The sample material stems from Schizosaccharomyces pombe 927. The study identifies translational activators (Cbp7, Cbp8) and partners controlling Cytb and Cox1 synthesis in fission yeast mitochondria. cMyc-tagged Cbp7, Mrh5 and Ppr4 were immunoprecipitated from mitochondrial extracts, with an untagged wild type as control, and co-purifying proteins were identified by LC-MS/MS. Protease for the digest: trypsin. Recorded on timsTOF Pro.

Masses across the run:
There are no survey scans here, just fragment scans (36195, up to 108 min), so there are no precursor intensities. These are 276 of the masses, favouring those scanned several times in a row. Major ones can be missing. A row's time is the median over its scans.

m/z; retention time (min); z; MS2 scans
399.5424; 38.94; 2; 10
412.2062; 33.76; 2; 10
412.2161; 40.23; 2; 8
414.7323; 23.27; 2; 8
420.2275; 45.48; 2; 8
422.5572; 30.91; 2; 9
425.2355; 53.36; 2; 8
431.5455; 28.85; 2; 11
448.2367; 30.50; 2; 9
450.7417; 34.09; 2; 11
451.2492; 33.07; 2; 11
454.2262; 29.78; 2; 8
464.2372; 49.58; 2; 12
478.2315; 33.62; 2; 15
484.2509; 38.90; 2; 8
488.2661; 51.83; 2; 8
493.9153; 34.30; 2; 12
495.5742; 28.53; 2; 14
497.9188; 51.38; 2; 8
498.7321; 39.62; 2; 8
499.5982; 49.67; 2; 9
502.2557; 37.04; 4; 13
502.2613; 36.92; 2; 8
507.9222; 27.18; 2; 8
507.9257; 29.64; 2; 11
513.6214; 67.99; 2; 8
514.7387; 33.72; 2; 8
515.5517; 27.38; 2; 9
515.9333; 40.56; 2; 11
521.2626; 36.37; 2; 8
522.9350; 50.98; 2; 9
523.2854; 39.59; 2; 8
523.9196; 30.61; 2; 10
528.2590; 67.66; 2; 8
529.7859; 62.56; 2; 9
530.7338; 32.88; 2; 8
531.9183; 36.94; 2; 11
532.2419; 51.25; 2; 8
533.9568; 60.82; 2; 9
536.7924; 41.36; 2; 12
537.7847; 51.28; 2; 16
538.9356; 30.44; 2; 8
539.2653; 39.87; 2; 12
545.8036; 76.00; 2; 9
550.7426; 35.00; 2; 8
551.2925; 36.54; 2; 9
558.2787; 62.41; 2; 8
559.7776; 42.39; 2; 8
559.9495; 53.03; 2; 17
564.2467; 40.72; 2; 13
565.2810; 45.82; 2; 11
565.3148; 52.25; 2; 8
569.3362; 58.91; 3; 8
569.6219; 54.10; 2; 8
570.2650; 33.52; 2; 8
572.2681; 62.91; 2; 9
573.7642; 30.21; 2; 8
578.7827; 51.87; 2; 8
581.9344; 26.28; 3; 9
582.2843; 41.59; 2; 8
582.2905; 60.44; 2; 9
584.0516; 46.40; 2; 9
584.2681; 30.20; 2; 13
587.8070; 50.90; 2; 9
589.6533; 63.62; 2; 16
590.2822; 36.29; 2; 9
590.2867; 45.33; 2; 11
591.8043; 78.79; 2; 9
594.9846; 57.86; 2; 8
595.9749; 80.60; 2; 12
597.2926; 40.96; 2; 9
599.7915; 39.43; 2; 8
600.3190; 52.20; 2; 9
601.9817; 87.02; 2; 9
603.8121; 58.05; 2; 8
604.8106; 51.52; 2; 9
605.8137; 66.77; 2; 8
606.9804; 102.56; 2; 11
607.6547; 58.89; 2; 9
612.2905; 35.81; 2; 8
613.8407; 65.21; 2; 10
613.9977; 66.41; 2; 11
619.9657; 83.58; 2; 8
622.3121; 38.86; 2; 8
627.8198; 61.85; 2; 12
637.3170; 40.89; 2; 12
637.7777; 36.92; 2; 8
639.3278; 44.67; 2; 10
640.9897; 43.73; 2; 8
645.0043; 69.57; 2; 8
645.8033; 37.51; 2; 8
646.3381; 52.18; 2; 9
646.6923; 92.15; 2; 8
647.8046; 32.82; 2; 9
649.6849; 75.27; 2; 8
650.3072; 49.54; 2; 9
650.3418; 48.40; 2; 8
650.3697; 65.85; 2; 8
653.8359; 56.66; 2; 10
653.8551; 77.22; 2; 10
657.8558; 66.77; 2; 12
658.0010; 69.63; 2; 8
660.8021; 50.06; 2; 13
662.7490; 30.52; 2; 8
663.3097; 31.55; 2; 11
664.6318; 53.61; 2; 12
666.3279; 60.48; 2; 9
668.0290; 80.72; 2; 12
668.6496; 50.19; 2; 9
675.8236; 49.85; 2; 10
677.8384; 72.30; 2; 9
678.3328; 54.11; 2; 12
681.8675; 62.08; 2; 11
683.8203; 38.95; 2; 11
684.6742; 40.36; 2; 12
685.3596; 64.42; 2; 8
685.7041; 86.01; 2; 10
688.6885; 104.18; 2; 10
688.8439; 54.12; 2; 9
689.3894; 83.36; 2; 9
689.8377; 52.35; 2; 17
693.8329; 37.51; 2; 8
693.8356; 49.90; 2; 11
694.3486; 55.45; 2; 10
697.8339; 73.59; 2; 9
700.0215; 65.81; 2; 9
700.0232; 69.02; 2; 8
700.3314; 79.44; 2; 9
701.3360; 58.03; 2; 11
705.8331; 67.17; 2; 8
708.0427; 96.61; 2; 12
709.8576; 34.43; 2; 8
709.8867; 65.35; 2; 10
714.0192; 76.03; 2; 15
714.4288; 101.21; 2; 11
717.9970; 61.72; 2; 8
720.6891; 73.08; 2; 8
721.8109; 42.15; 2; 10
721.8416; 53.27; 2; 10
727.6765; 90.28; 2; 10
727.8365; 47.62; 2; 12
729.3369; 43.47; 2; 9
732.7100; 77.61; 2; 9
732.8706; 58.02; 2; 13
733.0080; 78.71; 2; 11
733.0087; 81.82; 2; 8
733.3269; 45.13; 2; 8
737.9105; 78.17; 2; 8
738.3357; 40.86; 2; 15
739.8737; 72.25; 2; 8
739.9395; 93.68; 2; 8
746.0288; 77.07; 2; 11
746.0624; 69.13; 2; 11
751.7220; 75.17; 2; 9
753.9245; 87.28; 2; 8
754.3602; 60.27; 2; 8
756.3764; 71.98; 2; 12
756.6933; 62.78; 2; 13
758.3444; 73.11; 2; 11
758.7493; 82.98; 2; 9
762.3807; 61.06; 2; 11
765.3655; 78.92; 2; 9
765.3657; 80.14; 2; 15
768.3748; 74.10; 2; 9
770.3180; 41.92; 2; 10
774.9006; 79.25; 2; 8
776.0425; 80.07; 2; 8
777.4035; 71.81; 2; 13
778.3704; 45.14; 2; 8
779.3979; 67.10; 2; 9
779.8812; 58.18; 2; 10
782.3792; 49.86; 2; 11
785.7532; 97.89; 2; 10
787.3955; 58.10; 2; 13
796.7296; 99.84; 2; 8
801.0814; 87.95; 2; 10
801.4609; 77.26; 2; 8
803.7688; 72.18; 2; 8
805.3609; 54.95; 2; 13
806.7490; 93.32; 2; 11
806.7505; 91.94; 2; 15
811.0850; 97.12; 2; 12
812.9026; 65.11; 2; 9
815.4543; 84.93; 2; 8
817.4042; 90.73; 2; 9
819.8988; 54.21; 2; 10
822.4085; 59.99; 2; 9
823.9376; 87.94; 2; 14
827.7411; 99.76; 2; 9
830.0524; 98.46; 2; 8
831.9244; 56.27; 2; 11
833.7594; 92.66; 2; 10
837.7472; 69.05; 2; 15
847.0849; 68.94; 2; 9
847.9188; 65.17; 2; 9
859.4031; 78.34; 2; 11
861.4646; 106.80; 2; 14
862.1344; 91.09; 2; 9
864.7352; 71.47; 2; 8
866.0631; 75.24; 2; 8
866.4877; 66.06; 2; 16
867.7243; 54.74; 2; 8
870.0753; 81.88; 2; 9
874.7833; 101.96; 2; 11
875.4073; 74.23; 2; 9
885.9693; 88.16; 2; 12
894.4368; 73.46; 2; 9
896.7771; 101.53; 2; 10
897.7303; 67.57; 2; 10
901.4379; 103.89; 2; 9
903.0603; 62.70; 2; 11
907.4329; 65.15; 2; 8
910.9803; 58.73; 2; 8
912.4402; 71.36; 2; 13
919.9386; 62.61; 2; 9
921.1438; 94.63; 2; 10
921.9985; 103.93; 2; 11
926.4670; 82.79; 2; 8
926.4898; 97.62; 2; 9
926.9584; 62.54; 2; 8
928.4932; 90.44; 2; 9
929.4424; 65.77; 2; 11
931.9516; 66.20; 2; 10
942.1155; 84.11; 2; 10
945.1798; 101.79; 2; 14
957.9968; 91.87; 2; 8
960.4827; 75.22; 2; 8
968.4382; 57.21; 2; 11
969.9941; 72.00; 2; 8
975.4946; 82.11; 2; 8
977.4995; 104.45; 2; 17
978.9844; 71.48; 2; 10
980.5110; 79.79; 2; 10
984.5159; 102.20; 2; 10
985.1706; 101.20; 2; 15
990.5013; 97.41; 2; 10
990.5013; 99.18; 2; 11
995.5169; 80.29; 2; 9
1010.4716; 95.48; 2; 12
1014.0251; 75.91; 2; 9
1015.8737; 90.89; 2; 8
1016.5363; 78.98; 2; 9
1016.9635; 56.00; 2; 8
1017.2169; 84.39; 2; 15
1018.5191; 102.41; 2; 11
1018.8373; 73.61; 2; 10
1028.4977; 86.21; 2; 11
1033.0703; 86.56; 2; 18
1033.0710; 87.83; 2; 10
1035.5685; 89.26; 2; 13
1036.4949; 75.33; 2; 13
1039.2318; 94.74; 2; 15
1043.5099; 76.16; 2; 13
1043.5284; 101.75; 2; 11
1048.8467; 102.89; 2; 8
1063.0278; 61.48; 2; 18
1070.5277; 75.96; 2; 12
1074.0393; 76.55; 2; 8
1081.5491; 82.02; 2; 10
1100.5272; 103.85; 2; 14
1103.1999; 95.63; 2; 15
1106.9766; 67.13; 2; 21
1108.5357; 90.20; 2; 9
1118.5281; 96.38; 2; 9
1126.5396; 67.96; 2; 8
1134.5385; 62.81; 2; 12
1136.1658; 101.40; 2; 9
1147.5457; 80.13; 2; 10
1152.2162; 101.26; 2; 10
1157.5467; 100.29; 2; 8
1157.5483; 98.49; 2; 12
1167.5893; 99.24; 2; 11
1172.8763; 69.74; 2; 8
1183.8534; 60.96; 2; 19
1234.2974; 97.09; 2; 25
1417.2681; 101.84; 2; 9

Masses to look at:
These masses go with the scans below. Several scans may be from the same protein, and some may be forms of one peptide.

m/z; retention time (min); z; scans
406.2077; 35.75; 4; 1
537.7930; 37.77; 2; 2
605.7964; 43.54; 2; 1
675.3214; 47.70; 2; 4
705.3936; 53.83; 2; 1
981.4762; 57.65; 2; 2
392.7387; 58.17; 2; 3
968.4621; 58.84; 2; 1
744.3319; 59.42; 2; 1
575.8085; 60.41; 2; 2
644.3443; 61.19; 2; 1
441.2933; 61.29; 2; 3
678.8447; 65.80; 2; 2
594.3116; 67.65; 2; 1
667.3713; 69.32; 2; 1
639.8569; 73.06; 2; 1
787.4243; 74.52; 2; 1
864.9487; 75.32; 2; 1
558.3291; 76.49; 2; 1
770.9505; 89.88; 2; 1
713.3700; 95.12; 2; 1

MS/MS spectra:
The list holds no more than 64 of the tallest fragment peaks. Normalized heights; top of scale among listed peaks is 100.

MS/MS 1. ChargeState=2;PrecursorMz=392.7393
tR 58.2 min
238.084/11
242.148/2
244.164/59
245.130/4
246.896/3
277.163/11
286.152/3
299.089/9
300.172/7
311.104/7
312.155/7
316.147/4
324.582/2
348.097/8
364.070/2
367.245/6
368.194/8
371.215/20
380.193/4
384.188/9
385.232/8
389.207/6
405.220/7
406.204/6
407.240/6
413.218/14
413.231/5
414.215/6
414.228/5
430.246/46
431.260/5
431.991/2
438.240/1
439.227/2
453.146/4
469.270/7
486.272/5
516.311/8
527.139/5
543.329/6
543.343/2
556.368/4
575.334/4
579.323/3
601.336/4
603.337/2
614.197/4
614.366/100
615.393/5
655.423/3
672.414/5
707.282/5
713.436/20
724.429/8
Call: AVALWPK, probability 99%
Protein: Cytochrome B pre-mRNA-processing protein 6 (cbp6, O43089)
Peaks accounted for:
244.164	y(2)
430.246	y(3)
543.329	y(4)
614.366	y(5)
713.436	y(6)
242.148	b(3)
413.218	y(3)-NH3
300.172	internal LW

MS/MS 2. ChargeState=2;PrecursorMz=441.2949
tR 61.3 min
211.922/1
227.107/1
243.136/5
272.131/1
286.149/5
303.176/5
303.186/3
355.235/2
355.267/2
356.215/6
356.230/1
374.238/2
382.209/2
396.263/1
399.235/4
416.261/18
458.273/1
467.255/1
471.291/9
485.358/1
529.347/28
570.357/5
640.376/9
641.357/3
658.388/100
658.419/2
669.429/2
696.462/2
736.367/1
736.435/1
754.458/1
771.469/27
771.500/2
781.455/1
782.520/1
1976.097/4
Call: VLVVPNIK, probability 90%
Protein: SAGA complex/transcription factor TFIID complex subunit Taf6 (taf6, O74462)
Peaks accounted for:
374.238	y(3)
471.291	y(4)
570.357	y(5)
669.429	y(6)
782.520	y(7)
356.230	y(3)-H2O

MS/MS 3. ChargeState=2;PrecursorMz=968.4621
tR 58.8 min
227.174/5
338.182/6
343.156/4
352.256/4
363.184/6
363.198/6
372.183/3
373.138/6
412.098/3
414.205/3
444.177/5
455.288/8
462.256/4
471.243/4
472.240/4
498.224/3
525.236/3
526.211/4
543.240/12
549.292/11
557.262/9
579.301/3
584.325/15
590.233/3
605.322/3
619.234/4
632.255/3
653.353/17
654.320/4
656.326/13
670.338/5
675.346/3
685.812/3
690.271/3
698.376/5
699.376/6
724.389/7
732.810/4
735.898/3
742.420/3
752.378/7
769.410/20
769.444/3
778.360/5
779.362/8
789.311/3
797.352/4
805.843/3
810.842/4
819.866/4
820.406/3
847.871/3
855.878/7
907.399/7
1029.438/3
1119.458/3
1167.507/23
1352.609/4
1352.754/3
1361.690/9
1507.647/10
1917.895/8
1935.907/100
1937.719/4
Call: ILVEENAPYENDSVSEK, probability 99%
Protein: 1,3-beta-glucan synthase component bgs4 (bgs4, O74475)
Peaks accounted for:
363.184	y(3)
462.256	y(4)
549.292	y(5)
778.360	y(7)
907.399	y(8)
1167.507	y(10)
1352.609	y(12)
805.843	y(14)++
227.174	b(2)
455.288	b(4)
584.325	b(5)
698.376	b(6)
769.410	b(7)
732.810	y(13)-NH3++
752.378	b(7)-NH3
373.138	internal EEN
471.243	internal LVEE
619.234	internal PYEND

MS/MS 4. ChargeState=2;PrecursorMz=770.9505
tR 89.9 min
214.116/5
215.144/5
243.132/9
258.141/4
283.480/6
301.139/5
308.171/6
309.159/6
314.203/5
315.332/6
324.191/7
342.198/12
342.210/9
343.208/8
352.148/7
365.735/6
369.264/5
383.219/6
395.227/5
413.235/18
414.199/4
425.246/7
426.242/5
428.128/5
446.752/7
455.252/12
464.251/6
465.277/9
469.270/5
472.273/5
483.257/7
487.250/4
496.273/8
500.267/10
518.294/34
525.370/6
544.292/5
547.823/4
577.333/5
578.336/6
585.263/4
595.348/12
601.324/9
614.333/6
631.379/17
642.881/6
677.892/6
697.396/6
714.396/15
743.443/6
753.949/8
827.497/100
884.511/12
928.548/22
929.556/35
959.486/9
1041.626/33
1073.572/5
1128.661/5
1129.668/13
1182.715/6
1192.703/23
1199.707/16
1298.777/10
Call: ELVASLTPVLLETR, probability 99%
Protein: Transport protein particle subunit trs120 (trs120, O14251)
Peaks accounted for:
518.294	y(4)
631.379	y(5)
827.497	y(7)
928.548	y(8)
1041.626	y(9)
1128.661	y(10)
1199.707	y(11)
1298.777	y(12)
243.132	b(2)
342.198	b(3)
413.235	b(4)
500.267	b(5)
714.396	b(7)
324.191	b(3)-H2O
395.227	b(4)-H2O
595.348	b(6)-H2O
314.203	a(3)
472.273	a(5)

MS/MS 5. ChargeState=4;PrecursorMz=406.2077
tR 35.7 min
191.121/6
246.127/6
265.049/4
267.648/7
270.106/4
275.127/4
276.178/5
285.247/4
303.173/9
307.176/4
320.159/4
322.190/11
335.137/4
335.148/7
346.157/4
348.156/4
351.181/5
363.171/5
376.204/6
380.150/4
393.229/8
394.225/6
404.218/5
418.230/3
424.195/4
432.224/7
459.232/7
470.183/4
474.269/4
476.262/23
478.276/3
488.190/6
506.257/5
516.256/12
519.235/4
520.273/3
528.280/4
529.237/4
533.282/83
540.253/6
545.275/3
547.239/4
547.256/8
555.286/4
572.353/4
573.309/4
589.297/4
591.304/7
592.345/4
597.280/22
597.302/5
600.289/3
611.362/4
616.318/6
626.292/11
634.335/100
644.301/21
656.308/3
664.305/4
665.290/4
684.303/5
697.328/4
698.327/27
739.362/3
Call: none found

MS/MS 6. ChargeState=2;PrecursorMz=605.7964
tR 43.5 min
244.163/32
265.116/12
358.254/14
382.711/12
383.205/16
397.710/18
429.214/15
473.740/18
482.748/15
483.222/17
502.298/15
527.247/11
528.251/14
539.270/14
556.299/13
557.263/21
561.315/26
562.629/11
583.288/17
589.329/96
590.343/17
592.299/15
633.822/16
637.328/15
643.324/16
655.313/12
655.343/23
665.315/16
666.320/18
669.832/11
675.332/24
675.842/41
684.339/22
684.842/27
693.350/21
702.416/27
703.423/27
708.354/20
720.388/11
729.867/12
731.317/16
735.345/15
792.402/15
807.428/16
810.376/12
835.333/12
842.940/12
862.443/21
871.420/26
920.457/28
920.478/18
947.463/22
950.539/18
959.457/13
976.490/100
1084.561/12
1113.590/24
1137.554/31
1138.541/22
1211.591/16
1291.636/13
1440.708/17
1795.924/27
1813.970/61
Call: AYGGC(+57.02)LSANAVK, probability 90%
Protein: Large ribosomal subunit protein eL34A (rpl3401, O42846) (or a close relative)
Peaks accounted for:
502.298	y(5)
589.329	y(6)
702.416	y(7)
862.443	y(8)
976.490	y(10)
959.457	y(10)-NH3

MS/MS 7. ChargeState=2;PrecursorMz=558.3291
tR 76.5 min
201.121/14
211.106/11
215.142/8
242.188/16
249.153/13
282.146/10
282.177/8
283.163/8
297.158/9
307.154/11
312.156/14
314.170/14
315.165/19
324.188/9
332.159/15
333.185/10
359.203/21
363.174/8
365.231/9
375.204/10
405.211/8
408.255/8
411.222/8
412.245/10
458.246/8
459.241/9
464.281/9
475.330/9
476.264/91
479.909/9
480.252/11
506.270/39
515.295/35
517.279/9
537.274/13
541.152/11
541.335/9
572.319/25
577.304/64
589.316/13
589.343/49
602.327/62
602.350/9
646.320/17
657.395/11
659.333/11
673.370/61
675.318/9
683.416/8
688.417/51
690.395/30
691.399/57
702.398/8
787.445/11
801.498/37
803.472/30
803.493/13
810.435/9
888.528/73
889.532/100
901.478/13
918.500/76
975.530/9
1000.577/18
Call: VQSLVLPFGR, probability 99%
Protein: Transport protein particle subunit trs120 (trs120, O14251)
Peaks accounted for:
476.264	y(4)
589.343	y(5)
688.417	y(6)
801.498	y(7)
888.528	y(8)
315.165	b(3)
459.241	y(4)-NH3
572.319	y(5)-NH3
211.106	b(2)-NH3
297.158	b(3)-H2O
411.222	b(4)-NH3

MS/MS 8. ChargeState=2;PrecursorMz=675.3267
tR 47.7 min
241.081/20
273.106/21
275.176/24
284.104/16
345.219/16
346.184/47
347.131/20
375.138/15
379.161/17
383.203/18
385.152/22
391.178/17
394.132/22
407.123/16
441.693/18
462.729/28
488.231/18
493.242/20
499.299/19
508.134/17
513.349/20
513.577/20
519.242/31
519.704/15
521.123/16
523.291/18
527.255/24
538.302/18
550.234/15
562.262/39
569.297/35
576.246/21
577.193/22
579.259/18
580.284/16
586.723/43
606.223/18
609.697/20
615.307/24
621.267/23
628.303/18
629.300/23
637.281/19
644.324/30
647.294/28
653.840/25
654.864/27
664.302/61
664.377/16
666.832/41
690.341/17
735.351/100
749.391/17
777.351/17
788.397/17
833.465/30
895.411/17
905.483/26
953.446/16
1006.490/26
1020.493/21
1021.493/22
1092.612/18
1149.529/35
Call: VTEDGINQFGNR, probability 90%
Protein: Pre-mRNA-splicing factor spp42 (spp42, O14187)
Peaks accounted for:
346.184	y(3)
493.242	y(4)
735.351	y(6)
1020.493	y(9)
1149.529	y(10)
615.307	b(6)
1021.493	y(9) 13C

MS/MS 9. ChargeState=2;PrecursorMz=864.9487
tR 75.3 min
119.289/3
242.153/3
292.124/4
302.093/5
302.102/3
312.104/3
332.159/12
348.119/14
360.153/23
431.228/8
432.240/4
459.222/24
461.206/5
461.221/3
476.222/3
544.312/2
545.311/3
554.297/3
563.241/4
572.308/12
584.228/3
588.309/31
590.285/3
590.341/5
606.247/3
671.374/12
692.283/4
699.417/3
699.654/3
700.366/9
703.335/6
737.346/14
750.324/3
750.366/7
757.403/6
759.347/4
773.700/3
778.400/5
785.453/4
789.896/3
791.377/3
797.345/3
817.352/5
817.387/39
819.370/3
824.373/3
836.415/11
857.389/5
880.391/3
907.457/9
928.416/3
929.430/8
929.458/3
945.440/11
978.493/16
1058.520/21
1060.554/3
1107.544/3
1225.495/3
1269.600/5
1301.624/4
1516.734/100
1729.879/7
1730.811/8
Call: VIPDFVIQGGDPTGTGR, probability 90%
Protein: Peptidyl-prolyl cis-trans isomerase ppi1 (ppi1, P87051)
Peaks accounted for:
588.309	y(6)
703.335	y(7)
817.387	y(9)
945.440	y(10)
1058.520	y(11)
1516.734	y(15)
572.308	b(5)
671.374	b(6)
928.416	y(10)-NH3
750.366	y(15)-NH3++
554.297	b(5)-H2O
544.312	a(5)
360.153	internal PDF
459.222	internal PDFV
700.366	internal PDFVIQ
Likely interfering peptide: ESMIYQAAVFNDDVK (2+), giving b(3) 348.119, b(4) 461.206, y(6) 737.346, y(7) 836.415, y(9) 978.493

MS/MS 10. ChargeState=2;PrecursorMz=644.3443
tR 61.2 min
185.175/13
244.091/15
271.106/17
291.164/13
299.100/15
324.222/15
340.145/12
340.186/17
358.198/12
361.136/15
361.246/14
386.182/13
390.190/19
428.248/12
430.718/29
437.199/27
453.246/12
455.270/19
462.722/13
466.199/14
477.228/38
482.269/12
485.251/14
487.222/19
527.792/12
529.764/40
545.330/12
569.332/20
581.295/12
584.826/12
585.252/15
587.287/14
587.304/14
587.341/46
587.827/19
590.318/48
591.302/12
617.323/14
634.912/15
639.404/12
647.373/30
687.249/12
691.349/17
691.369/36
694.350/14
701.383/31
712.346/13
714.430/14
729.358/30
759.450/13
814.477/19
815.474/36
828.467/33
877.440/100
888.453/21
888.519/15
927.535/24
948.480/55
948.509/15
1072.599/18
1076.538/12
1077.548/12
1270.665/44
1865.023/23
Call: TDGSLLNPELTK, probability 90%
Protein: Transport protein particle subunit trs120 (trs120, O14251)
Peaks accounted for:
361.246	y(3)
587.341	y(5)
701.383	y(6)
814.477	y(7)
361.136	b(4)
587.304	b(6)
569.332	y(5)-H2O
455.270	y(8)-H2O++
527.792	y(10)-NH3++

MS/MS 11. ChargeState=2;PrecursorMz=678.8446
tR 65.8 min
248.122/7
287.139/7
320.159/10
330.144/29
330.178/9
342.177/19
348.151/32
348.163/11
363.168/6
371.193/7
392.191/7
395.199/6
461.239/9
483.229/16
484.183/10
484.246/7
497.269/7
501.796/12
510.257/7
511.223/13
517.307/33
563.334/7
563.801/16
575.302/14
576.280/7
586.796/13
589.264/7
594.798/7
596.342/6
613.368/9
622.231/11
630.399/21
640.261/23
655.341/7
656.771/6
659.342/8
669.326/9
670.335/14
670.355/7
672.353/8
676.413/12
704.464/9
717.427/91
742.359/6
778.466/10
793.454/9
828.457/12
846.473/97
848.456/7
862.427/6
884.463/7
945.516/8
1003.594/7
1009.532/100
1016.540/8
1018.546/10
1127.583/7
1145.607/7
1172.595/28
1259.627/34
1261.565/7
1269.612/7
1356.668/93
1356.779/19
Call: PSYYESLTQIR, probability 99%
Protein: Cytochrome B pre-mRNA-processing protein 6 (cbp6, O43089)
Peaks accounted for:
517.307	y(4)
630.399	y(5)
717.427	y(6)
846.473	y(7)
1009.532	y(8)
1172.595	y(9)
586.796	y(9)++
1259.627	y(10)
348.151	b(3)
511.223	b(4)
640.261	b(5)
613.368	y(5)-NH3
828.457	y(7)-H2O
330.144	b(3)-H2O
320.159	a(3)
670.335	parent-NH3++

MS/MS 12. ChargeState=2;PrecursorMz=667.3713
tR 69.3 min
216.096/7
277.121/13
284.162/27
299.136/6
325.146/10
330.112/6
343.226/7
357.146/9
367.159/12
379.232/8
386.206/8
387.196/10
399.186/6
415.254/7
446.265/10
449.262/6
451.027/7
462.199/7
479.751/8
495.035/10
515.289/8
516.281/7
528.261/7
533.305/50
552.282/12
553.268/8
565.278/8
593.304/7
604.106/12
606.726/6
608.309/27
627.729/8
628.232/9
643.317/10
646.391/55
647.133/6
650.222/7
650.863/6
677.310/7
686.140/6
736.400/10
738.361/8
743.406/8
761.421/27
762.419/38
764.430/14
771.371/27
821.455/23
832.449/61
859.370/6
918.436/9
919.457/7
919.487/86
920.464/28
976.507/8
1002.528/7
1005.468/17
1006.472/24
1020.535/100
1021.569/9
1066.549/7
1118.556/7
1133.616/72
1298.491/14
Call: TVLTSADISSALR, probability 99%
Protein: SAGA complex/transcription factor TFIID complex subunit Taf6 (taf6, O74462)
Peaks accounted for:
446.265	y(4)
533.305	y(5)
646.391	y(6)
761.421	y(7)
832.449	y(8)
919.487	y(9)
1020.535	y(10)
1133.616	y(11)
415.254	b(4)
515.289	y(5)-H2O
516.281	y(5)-NH3
743.406	y(7)-H2O
1002.528	y(10)-H2O
Likely interfering peptide: TNLSFYGFEQK (2+), giving y(5) 608.309, y(6) 771.371, y(7) 918.436, y(8) 1005.468, y(9) 1118.556

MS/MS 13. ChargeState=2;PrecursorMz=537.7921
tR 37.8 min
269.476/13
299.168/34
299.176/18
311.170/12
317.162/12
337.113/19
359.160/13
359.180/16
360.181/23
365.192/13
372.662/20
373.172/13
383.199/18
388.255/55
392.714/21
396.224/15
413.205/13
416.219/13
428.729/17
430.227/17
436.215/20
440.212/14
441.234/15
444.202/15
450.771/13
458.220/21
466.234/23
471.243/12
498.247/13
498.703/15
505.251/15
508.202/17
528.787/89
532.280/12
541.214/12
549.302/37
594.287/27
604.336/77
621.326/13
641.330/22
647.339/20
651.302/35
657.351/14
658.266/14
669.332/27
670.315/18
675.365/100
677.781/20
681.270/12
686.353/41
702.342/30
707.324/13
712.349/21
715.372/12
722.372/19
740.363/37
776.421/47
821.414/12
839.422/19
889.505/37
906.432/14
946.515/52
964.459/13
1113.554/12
Call: QGLTASEAVAK, probability 99%
Protein: 1,3-beta-glucan synthase component bgs4 (bgs4, O74475)
Peaks accounted for:
388.255	y(4)
604.336	y(6)
675.365	y(7)
776.421	y(8)
889.505	y(9)
946.515	y(10)
299.168	b(3)
657.351	y(7)-H2O
383.199	b(4)-NH3
669.332	b(7)-H2O
670.315	b(7)-NH3
740.363	b(8)-H2O
839.422	b(9)-H2O
528.787	parent-H2O++

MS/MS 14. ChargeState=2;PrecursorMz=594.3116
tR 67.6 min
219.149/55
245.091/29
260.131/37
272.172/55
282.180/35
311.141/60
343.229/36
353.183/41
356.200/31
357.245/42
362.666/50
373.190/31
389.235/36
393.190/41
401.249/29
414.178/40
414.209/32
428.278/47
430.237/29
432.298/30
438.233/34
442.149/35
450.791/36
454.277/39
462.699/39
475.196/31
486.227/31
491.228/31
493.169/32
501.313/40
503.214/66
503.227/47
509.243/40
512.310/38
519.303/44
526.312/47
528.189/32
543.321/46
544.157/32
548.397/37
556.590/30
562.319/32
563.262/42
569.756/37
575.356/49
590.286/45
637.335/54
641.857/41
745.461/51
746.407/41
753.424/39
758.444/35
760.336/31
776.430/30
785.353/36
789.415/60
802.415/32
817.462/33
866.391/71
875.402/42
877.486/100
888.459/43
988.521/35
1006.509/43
Call: YFTSNFAPLK, probability 90%
Protein: 1,3-beta-glucan synthase component bgs4 (bgs4, O74475)
Peaks accounted for:
357.245	y(3)
575.356	y(5)
776.430	y(7)
877.486	y(8)
311.141	b(2)
760.336	b(6)
430.237	y(8)-H2O++

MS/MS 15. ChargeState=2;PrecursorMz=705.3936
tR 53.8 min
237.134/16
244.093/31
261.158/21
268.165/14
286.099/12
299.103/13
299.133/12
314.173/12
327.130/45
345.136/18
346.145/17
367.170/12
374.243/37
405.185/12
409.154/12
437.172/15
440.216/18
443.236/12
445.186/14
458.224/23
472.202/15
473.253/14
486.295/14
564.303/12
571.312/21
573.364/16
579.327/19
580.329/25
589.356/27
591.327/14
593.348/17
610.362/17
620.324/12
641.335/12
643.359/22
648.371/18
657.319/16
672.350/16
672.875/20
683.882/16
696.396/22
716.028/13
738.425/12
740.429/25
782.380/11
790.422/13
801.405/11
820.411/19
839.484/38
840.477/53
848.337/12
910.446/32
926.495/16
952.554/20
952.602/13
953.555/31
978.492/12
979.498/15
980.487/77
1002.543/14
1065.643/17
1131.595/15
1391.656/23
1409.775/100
Call: NETIITQHVLGGK, probability 99%
Protein: Uncharacterized WD repeat-containing protein C4F10.18 (SPAC4F10.18, O36030)
Peaks accounted for:
261.158	y(3)
374.243	y(4)
610.362	y(6)
738.425	y(7)
839.484	y(8)
952.554	y(9)
1065.643	y(10)
648.371	y(12)++
244.093	b(2)
345.136	b(3)
458.224	b(4)
571.312	b(5)
672.350	b(6)
593.348	y(6)-NH3
327.130	b(3)-H2O
440.216	b(4)-H2O
1131.595	b(10)-H2O
696.396	parent-H2O++
1409.775	parent

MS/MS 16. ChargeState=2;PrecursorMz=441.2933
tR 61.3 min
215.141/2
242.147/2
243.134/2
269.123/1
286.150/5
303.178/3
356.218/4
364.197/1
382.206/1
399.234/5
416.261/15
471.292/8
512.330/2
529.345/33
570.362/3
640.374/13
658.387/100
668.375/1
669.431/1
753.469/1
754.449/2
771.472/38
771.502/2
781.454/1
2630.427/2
The same precursor as scan 2 and at about the same time. Shared peaks include scan 2's y(4), y(5) and y(6).
Call: VLVVPNIK, probability 90%
Protein: SAGA complex/transcription factor TFIID complex subunit Taf6 (taf6, O74462)
Peaks accounted for:
471.292	y(4)
570.362	y(5)
669.431	y(6)

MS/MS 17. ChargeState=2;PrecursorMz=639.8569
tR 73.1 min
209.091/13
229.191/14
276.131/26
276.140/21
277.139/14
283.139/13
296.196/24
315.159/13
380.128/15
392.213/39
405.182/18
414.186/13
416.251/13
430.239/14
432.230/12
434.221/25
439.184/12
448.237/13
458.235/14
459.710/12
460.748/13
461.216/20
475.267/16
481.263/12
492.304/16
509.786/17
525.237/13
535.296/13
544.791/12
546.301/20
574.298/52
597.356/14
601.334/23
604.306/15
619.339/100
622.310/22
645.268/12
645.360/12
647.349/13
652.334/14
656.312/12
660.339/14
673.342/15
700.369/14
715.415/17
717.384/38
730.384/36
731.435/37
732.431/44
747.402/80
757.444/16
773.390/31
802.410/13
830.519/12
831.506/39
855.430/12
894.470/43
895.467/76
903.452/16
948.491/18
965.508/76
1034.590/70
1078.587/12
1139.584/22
Call: LSLAFQNLTSGK, probability 99%
Protein: Transport protein particle subunit trs120 (trs120, O14251)
Peaks accounted for:
392.213	y(4)
619.339	y(6)
747.402	y(7)
894.470	y(8)
965.508	y(9)
1078.587	y(10)
601.334	y(6)-H2O
730.384	y(7)-NH3
948.491	y(9)-NH3
296.196	b(3)-H2O
461.216	internal AFQN

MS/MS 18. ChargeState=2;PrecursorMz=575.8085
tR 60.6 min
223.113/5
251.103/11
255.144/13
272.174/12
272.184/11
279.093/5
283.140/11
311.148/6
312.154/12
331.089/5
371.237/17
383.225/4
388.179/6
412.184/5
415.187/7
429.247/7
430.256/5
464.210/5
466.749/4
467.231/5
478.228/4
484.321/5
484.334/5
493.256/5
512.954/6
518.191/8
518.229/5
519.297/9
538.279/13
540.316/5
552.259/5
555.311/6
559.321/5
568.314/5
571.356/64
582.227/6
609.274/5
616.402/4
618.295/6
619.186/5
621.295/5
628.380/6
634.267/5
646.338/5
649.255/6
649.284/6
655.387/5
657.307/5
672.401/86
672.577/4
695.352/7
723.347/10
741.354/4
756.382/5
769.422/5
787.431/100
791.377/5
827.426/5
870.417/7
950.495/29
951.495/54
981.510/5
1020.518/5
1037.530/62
Call: LSYDTSIVPR, probability 99%
Protein: 1,3-beta-glucan synthase component bgs4 (bgs4, O74475)
Peaks accounted for:
272.174	y(2)
371.237	y(3)
484.321	y(4)
571.356	y(5)
672.401	y(6)
787.431	y(7)
950.495	y(8)
1037.530	y(9)
255.144	y(2)-NH3
655.387	y(6)-NH3
769.422	y(7)-H2O
466.749	y(8)-H2O++
467.231	y(8)-NH3++
1020.518	y(9)-NH3
649.284	b(6)-H2O
251.103	internal SY

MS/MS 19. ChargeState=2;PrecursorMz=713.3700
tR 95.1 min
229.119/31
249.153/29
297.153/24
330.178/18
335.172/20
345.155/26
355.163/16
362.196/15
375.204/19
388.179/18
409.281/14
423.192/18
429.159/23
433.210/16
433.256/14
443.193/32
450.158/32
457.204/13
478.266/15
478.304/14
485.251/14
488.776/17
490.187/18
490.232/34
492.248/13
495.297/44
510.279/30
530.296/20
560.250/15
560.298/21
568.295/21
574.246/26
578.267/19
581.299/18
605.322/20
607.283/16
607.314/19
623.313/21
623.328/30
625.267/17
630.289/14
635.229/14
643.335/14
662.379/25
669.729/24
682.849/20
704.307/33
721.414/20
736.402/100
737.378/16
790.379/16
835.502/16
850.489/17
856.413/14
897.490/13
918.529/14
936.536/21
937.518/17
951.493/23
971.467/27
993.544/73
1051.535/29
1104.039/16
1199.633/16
Call: DLGFGSILNFNTK, probability 90%
Protein: 1,3-beta-glucan synthase component bgs4 (bgs4, O74475)
Peaks accounted for:
623.313	y(5)
736.402	y(6)
993.544	y(9)
229.119	b(2)
433.210	b(4)
490.232	b(5)
492.248	y(4)-NH3
375.204	internal LNF

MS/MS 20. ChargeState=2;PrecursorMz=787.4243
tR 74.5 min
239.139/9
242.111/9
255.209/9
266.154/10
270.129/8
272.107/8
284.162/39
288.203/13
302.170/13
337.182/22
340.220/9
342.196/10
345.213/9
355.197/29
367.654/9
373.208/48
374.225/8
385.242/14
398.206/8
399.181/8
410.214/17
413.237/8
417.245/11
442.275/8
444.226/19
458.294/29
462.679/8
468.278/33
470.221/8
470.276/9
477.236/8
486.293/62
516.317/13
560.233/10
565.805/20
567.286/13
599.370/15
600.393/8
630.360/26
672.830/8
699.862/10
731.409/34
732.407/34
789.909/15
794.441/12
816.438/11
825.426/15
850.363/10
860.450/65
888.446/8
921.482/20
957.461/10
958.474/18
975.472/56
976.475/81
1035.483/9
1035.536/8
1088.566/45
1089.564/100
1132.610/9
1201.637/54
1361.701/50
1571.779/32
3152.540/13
Call: ITSALLDETNVELR, probability 99%
Protein: SAGA complex/transcription factor TFIID complex subunit Taf6 (taf6, O74462)
Peaks accounted for:
288.203	y(2)
417.245	y(3)
516.317	y(4)
630.360	y(5)
731.409	y(6)
860.450	y(7)
975.472	y(8)
1088.566	y(9)
1201.637	y(10)
302.170	b(3)
373.208	b(4)
486.293	b(5)
599.370	b(6)
957.461	y(8)-H2O
284.162	b(3)-H2O
355.197	b(4)-H2O
468.278	b(5)-H2O
825.426	b(8)-H2O
345.213	a(4)
458.294	a(5)
385.242	internal SALL
413.237	internal ALLD

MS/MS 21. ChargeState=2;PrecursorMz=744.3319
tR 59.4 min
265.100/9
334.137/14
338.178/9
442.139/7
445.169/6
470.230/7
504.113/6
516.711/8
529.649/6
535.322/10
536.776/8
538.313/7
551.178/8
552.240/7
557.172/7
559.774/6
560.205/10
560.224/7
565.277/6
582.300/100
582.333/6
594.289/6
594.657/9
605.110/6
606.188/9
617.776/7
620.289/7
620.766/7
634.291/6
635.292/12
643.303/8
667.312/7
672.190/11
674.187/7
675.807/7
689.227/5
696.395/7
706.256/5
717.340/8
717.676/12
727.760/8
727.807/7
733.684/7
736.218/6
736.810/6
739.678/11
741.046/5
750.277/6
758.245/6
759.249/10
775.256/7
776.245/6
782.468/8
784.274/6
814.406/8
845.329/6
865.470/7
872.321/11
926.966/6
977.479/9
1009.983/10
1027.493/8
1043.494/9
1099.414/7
Call: SDNQNM(+15.99)SLPFYR, probability 90%
Protein: 1,3-beta-glucan synthase component bgs4 (bgs4, O74475)
Peaks accounted for:
338.178	y(2)
582.300	y(4)
1043.494	y(8)
643.303	y(10)++
445.169	b(4)
706.256	b(6)
565.277	y(4)-NH3
634.291	y(10)-H2O++
689.227	b(6)-NH3
775.256	b(7)-H2O
776.245	b(7)-NH3

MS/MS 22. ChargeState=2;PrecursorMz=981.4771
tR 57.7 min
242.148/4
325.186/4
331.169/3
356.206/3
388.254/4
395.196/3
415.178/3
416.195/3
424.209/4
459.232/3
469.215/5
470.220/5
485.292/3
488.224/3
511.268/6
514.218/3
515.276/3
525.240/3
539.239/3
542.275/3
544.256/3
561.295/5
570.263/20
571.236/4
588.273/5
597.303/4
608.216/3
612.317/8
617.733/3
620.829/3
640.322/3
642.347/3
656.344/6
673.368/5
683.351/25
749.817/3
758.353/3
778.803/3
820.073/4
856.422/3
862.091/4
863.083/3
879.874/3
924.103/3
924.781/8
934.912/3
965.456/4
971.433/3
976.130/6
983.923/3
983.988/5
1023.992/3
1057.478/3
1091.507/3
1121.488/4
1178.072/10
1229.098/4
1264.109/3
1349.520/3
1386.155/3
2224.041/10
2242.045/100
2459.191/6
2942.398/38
Call: unidentified

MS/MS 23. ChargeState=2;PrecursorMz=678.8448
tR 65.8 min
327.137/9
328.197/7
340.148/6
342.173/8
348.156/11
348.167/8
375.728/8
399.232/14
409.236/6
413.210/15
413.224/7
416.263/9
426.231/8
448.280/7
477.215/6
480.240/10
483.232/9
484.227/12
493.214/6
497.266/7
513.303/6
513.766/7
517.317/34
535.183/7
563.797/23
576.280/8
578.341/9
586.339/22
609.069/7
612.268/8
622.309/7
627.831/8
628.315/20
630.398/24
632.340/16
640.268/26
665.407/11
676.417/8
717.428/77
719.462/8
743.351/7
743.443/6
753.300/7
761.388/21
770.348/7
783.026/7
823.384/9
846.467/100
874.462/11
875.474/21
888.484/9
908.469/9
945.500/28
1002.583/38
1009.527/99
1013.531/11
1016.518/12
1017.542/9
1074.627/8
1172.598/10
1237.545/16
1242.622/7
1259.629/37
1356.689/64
The same precursor as scan 11 and at about the same time. The peaks in common include scan 11's b(5), y(4), y(5), y(6), y(7), y(8), y(9) and y(10).
Call: PSYYESLTQIR, probability 99%
Protein: Cytochrome B pre-mRNA-processing protein 6 (cbp6, O43089)
Peaks accounted for:
416.263	y(3)
517.317	y(4)
630.398	y(5)
717.428	y(6)
846.467	y(7)
1009.527	y(8)
1172.598	y(9)
1259.629	y(10)
348.156	b(3)
640.268	b(5)
399.232	y(3)-NH3
1242.622	y(10)-NH3
493.214	b(4)-H2O
612.268	a(5)
1356.689	parent
327.137	internal YY

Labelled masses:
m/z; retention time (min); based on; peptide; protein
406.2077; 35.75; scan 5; unknown; -
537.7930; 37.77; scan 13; QGLTASEAVAK; bgs4
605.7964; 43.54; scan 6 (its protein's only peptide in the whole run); AYGGC(+57.02)LSANAVK; rpl3401 (or a close relative) (rests on one peptide)
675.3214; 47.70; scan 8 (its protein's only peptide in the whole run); VTEDGINQFGNR; spp42 (rests on one peptide)
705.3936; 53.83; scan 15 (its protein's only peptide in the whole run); NETIITQHVLGGK; SPAC4F10.18 (rests on one peptide)
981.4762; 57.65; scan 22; unknown; -
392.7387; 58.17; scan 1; AVALWPK; cbp6
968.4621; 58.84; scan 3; ILVEENAPYENDSVSEK; bgs4
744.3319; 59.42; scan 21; SDNQNM(+15.99)SLPFYR; bgs4
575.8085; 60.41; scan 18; LSYDTSIVPR; bgs4
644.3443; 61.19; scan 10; TDGSLLNPELTK; trs120
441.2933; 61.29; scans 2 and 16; VLVVPNIK; taf6
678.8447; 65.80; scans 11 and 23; PSYYESLTQIR; cbp6
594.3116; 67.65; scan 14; YFTSNFAPLK; bgs4
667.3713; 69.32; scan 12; TVLTSADISSALR; taf6
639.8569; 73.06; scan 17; LSLAFQNLTSGK; trs120
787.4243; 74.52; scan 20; ITSALLDETNVELR; taf6
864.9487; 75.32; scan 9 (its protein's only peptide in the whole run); VIPDFVIQGGDPTGTGR; ppi1 (rests on one peptide)
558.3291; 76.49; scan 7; VQSLVLPFGR; trs120
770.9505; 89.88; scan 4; ELVASLTPVLLETR; trs120
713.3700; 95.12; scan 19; DLGFGSILNFNTK; bgs4

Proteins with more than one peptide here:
- Scans 1, 11 and 23: 2 peptides of Cytochrome B pre-mRNA-processing protein 6 (cbp6, O43089). These scans cover residues 10-16 and 77-87 of its 103 residues.
- Scans 2, 12, 16 and 20: 3 peptides of SAGA complex/transcription factor TFIID complex subunit Taf6 (taf6, O74462). These scans cover residues 56-68, 203-216 and 365-372 of its 452 residues.
- Scans 3, 13, 14, 18, 19 and 21: 6 peptides of 1,3-beta-glucan synthase component bgs4 (bgs4, O74475). These scans cover residues 670-679, 957-973, 1146-1157, 1309-1321, 1396-1405 and 1902-1912 of its 1955 residues.
- Scans 4, 7, 10 and 17: 4 peptides of Transport protein particle subunit trs120 (trs120, O14251). These scans cover residues 14-23, 462-475, 521-532 and 801-812 of its 1210 residues.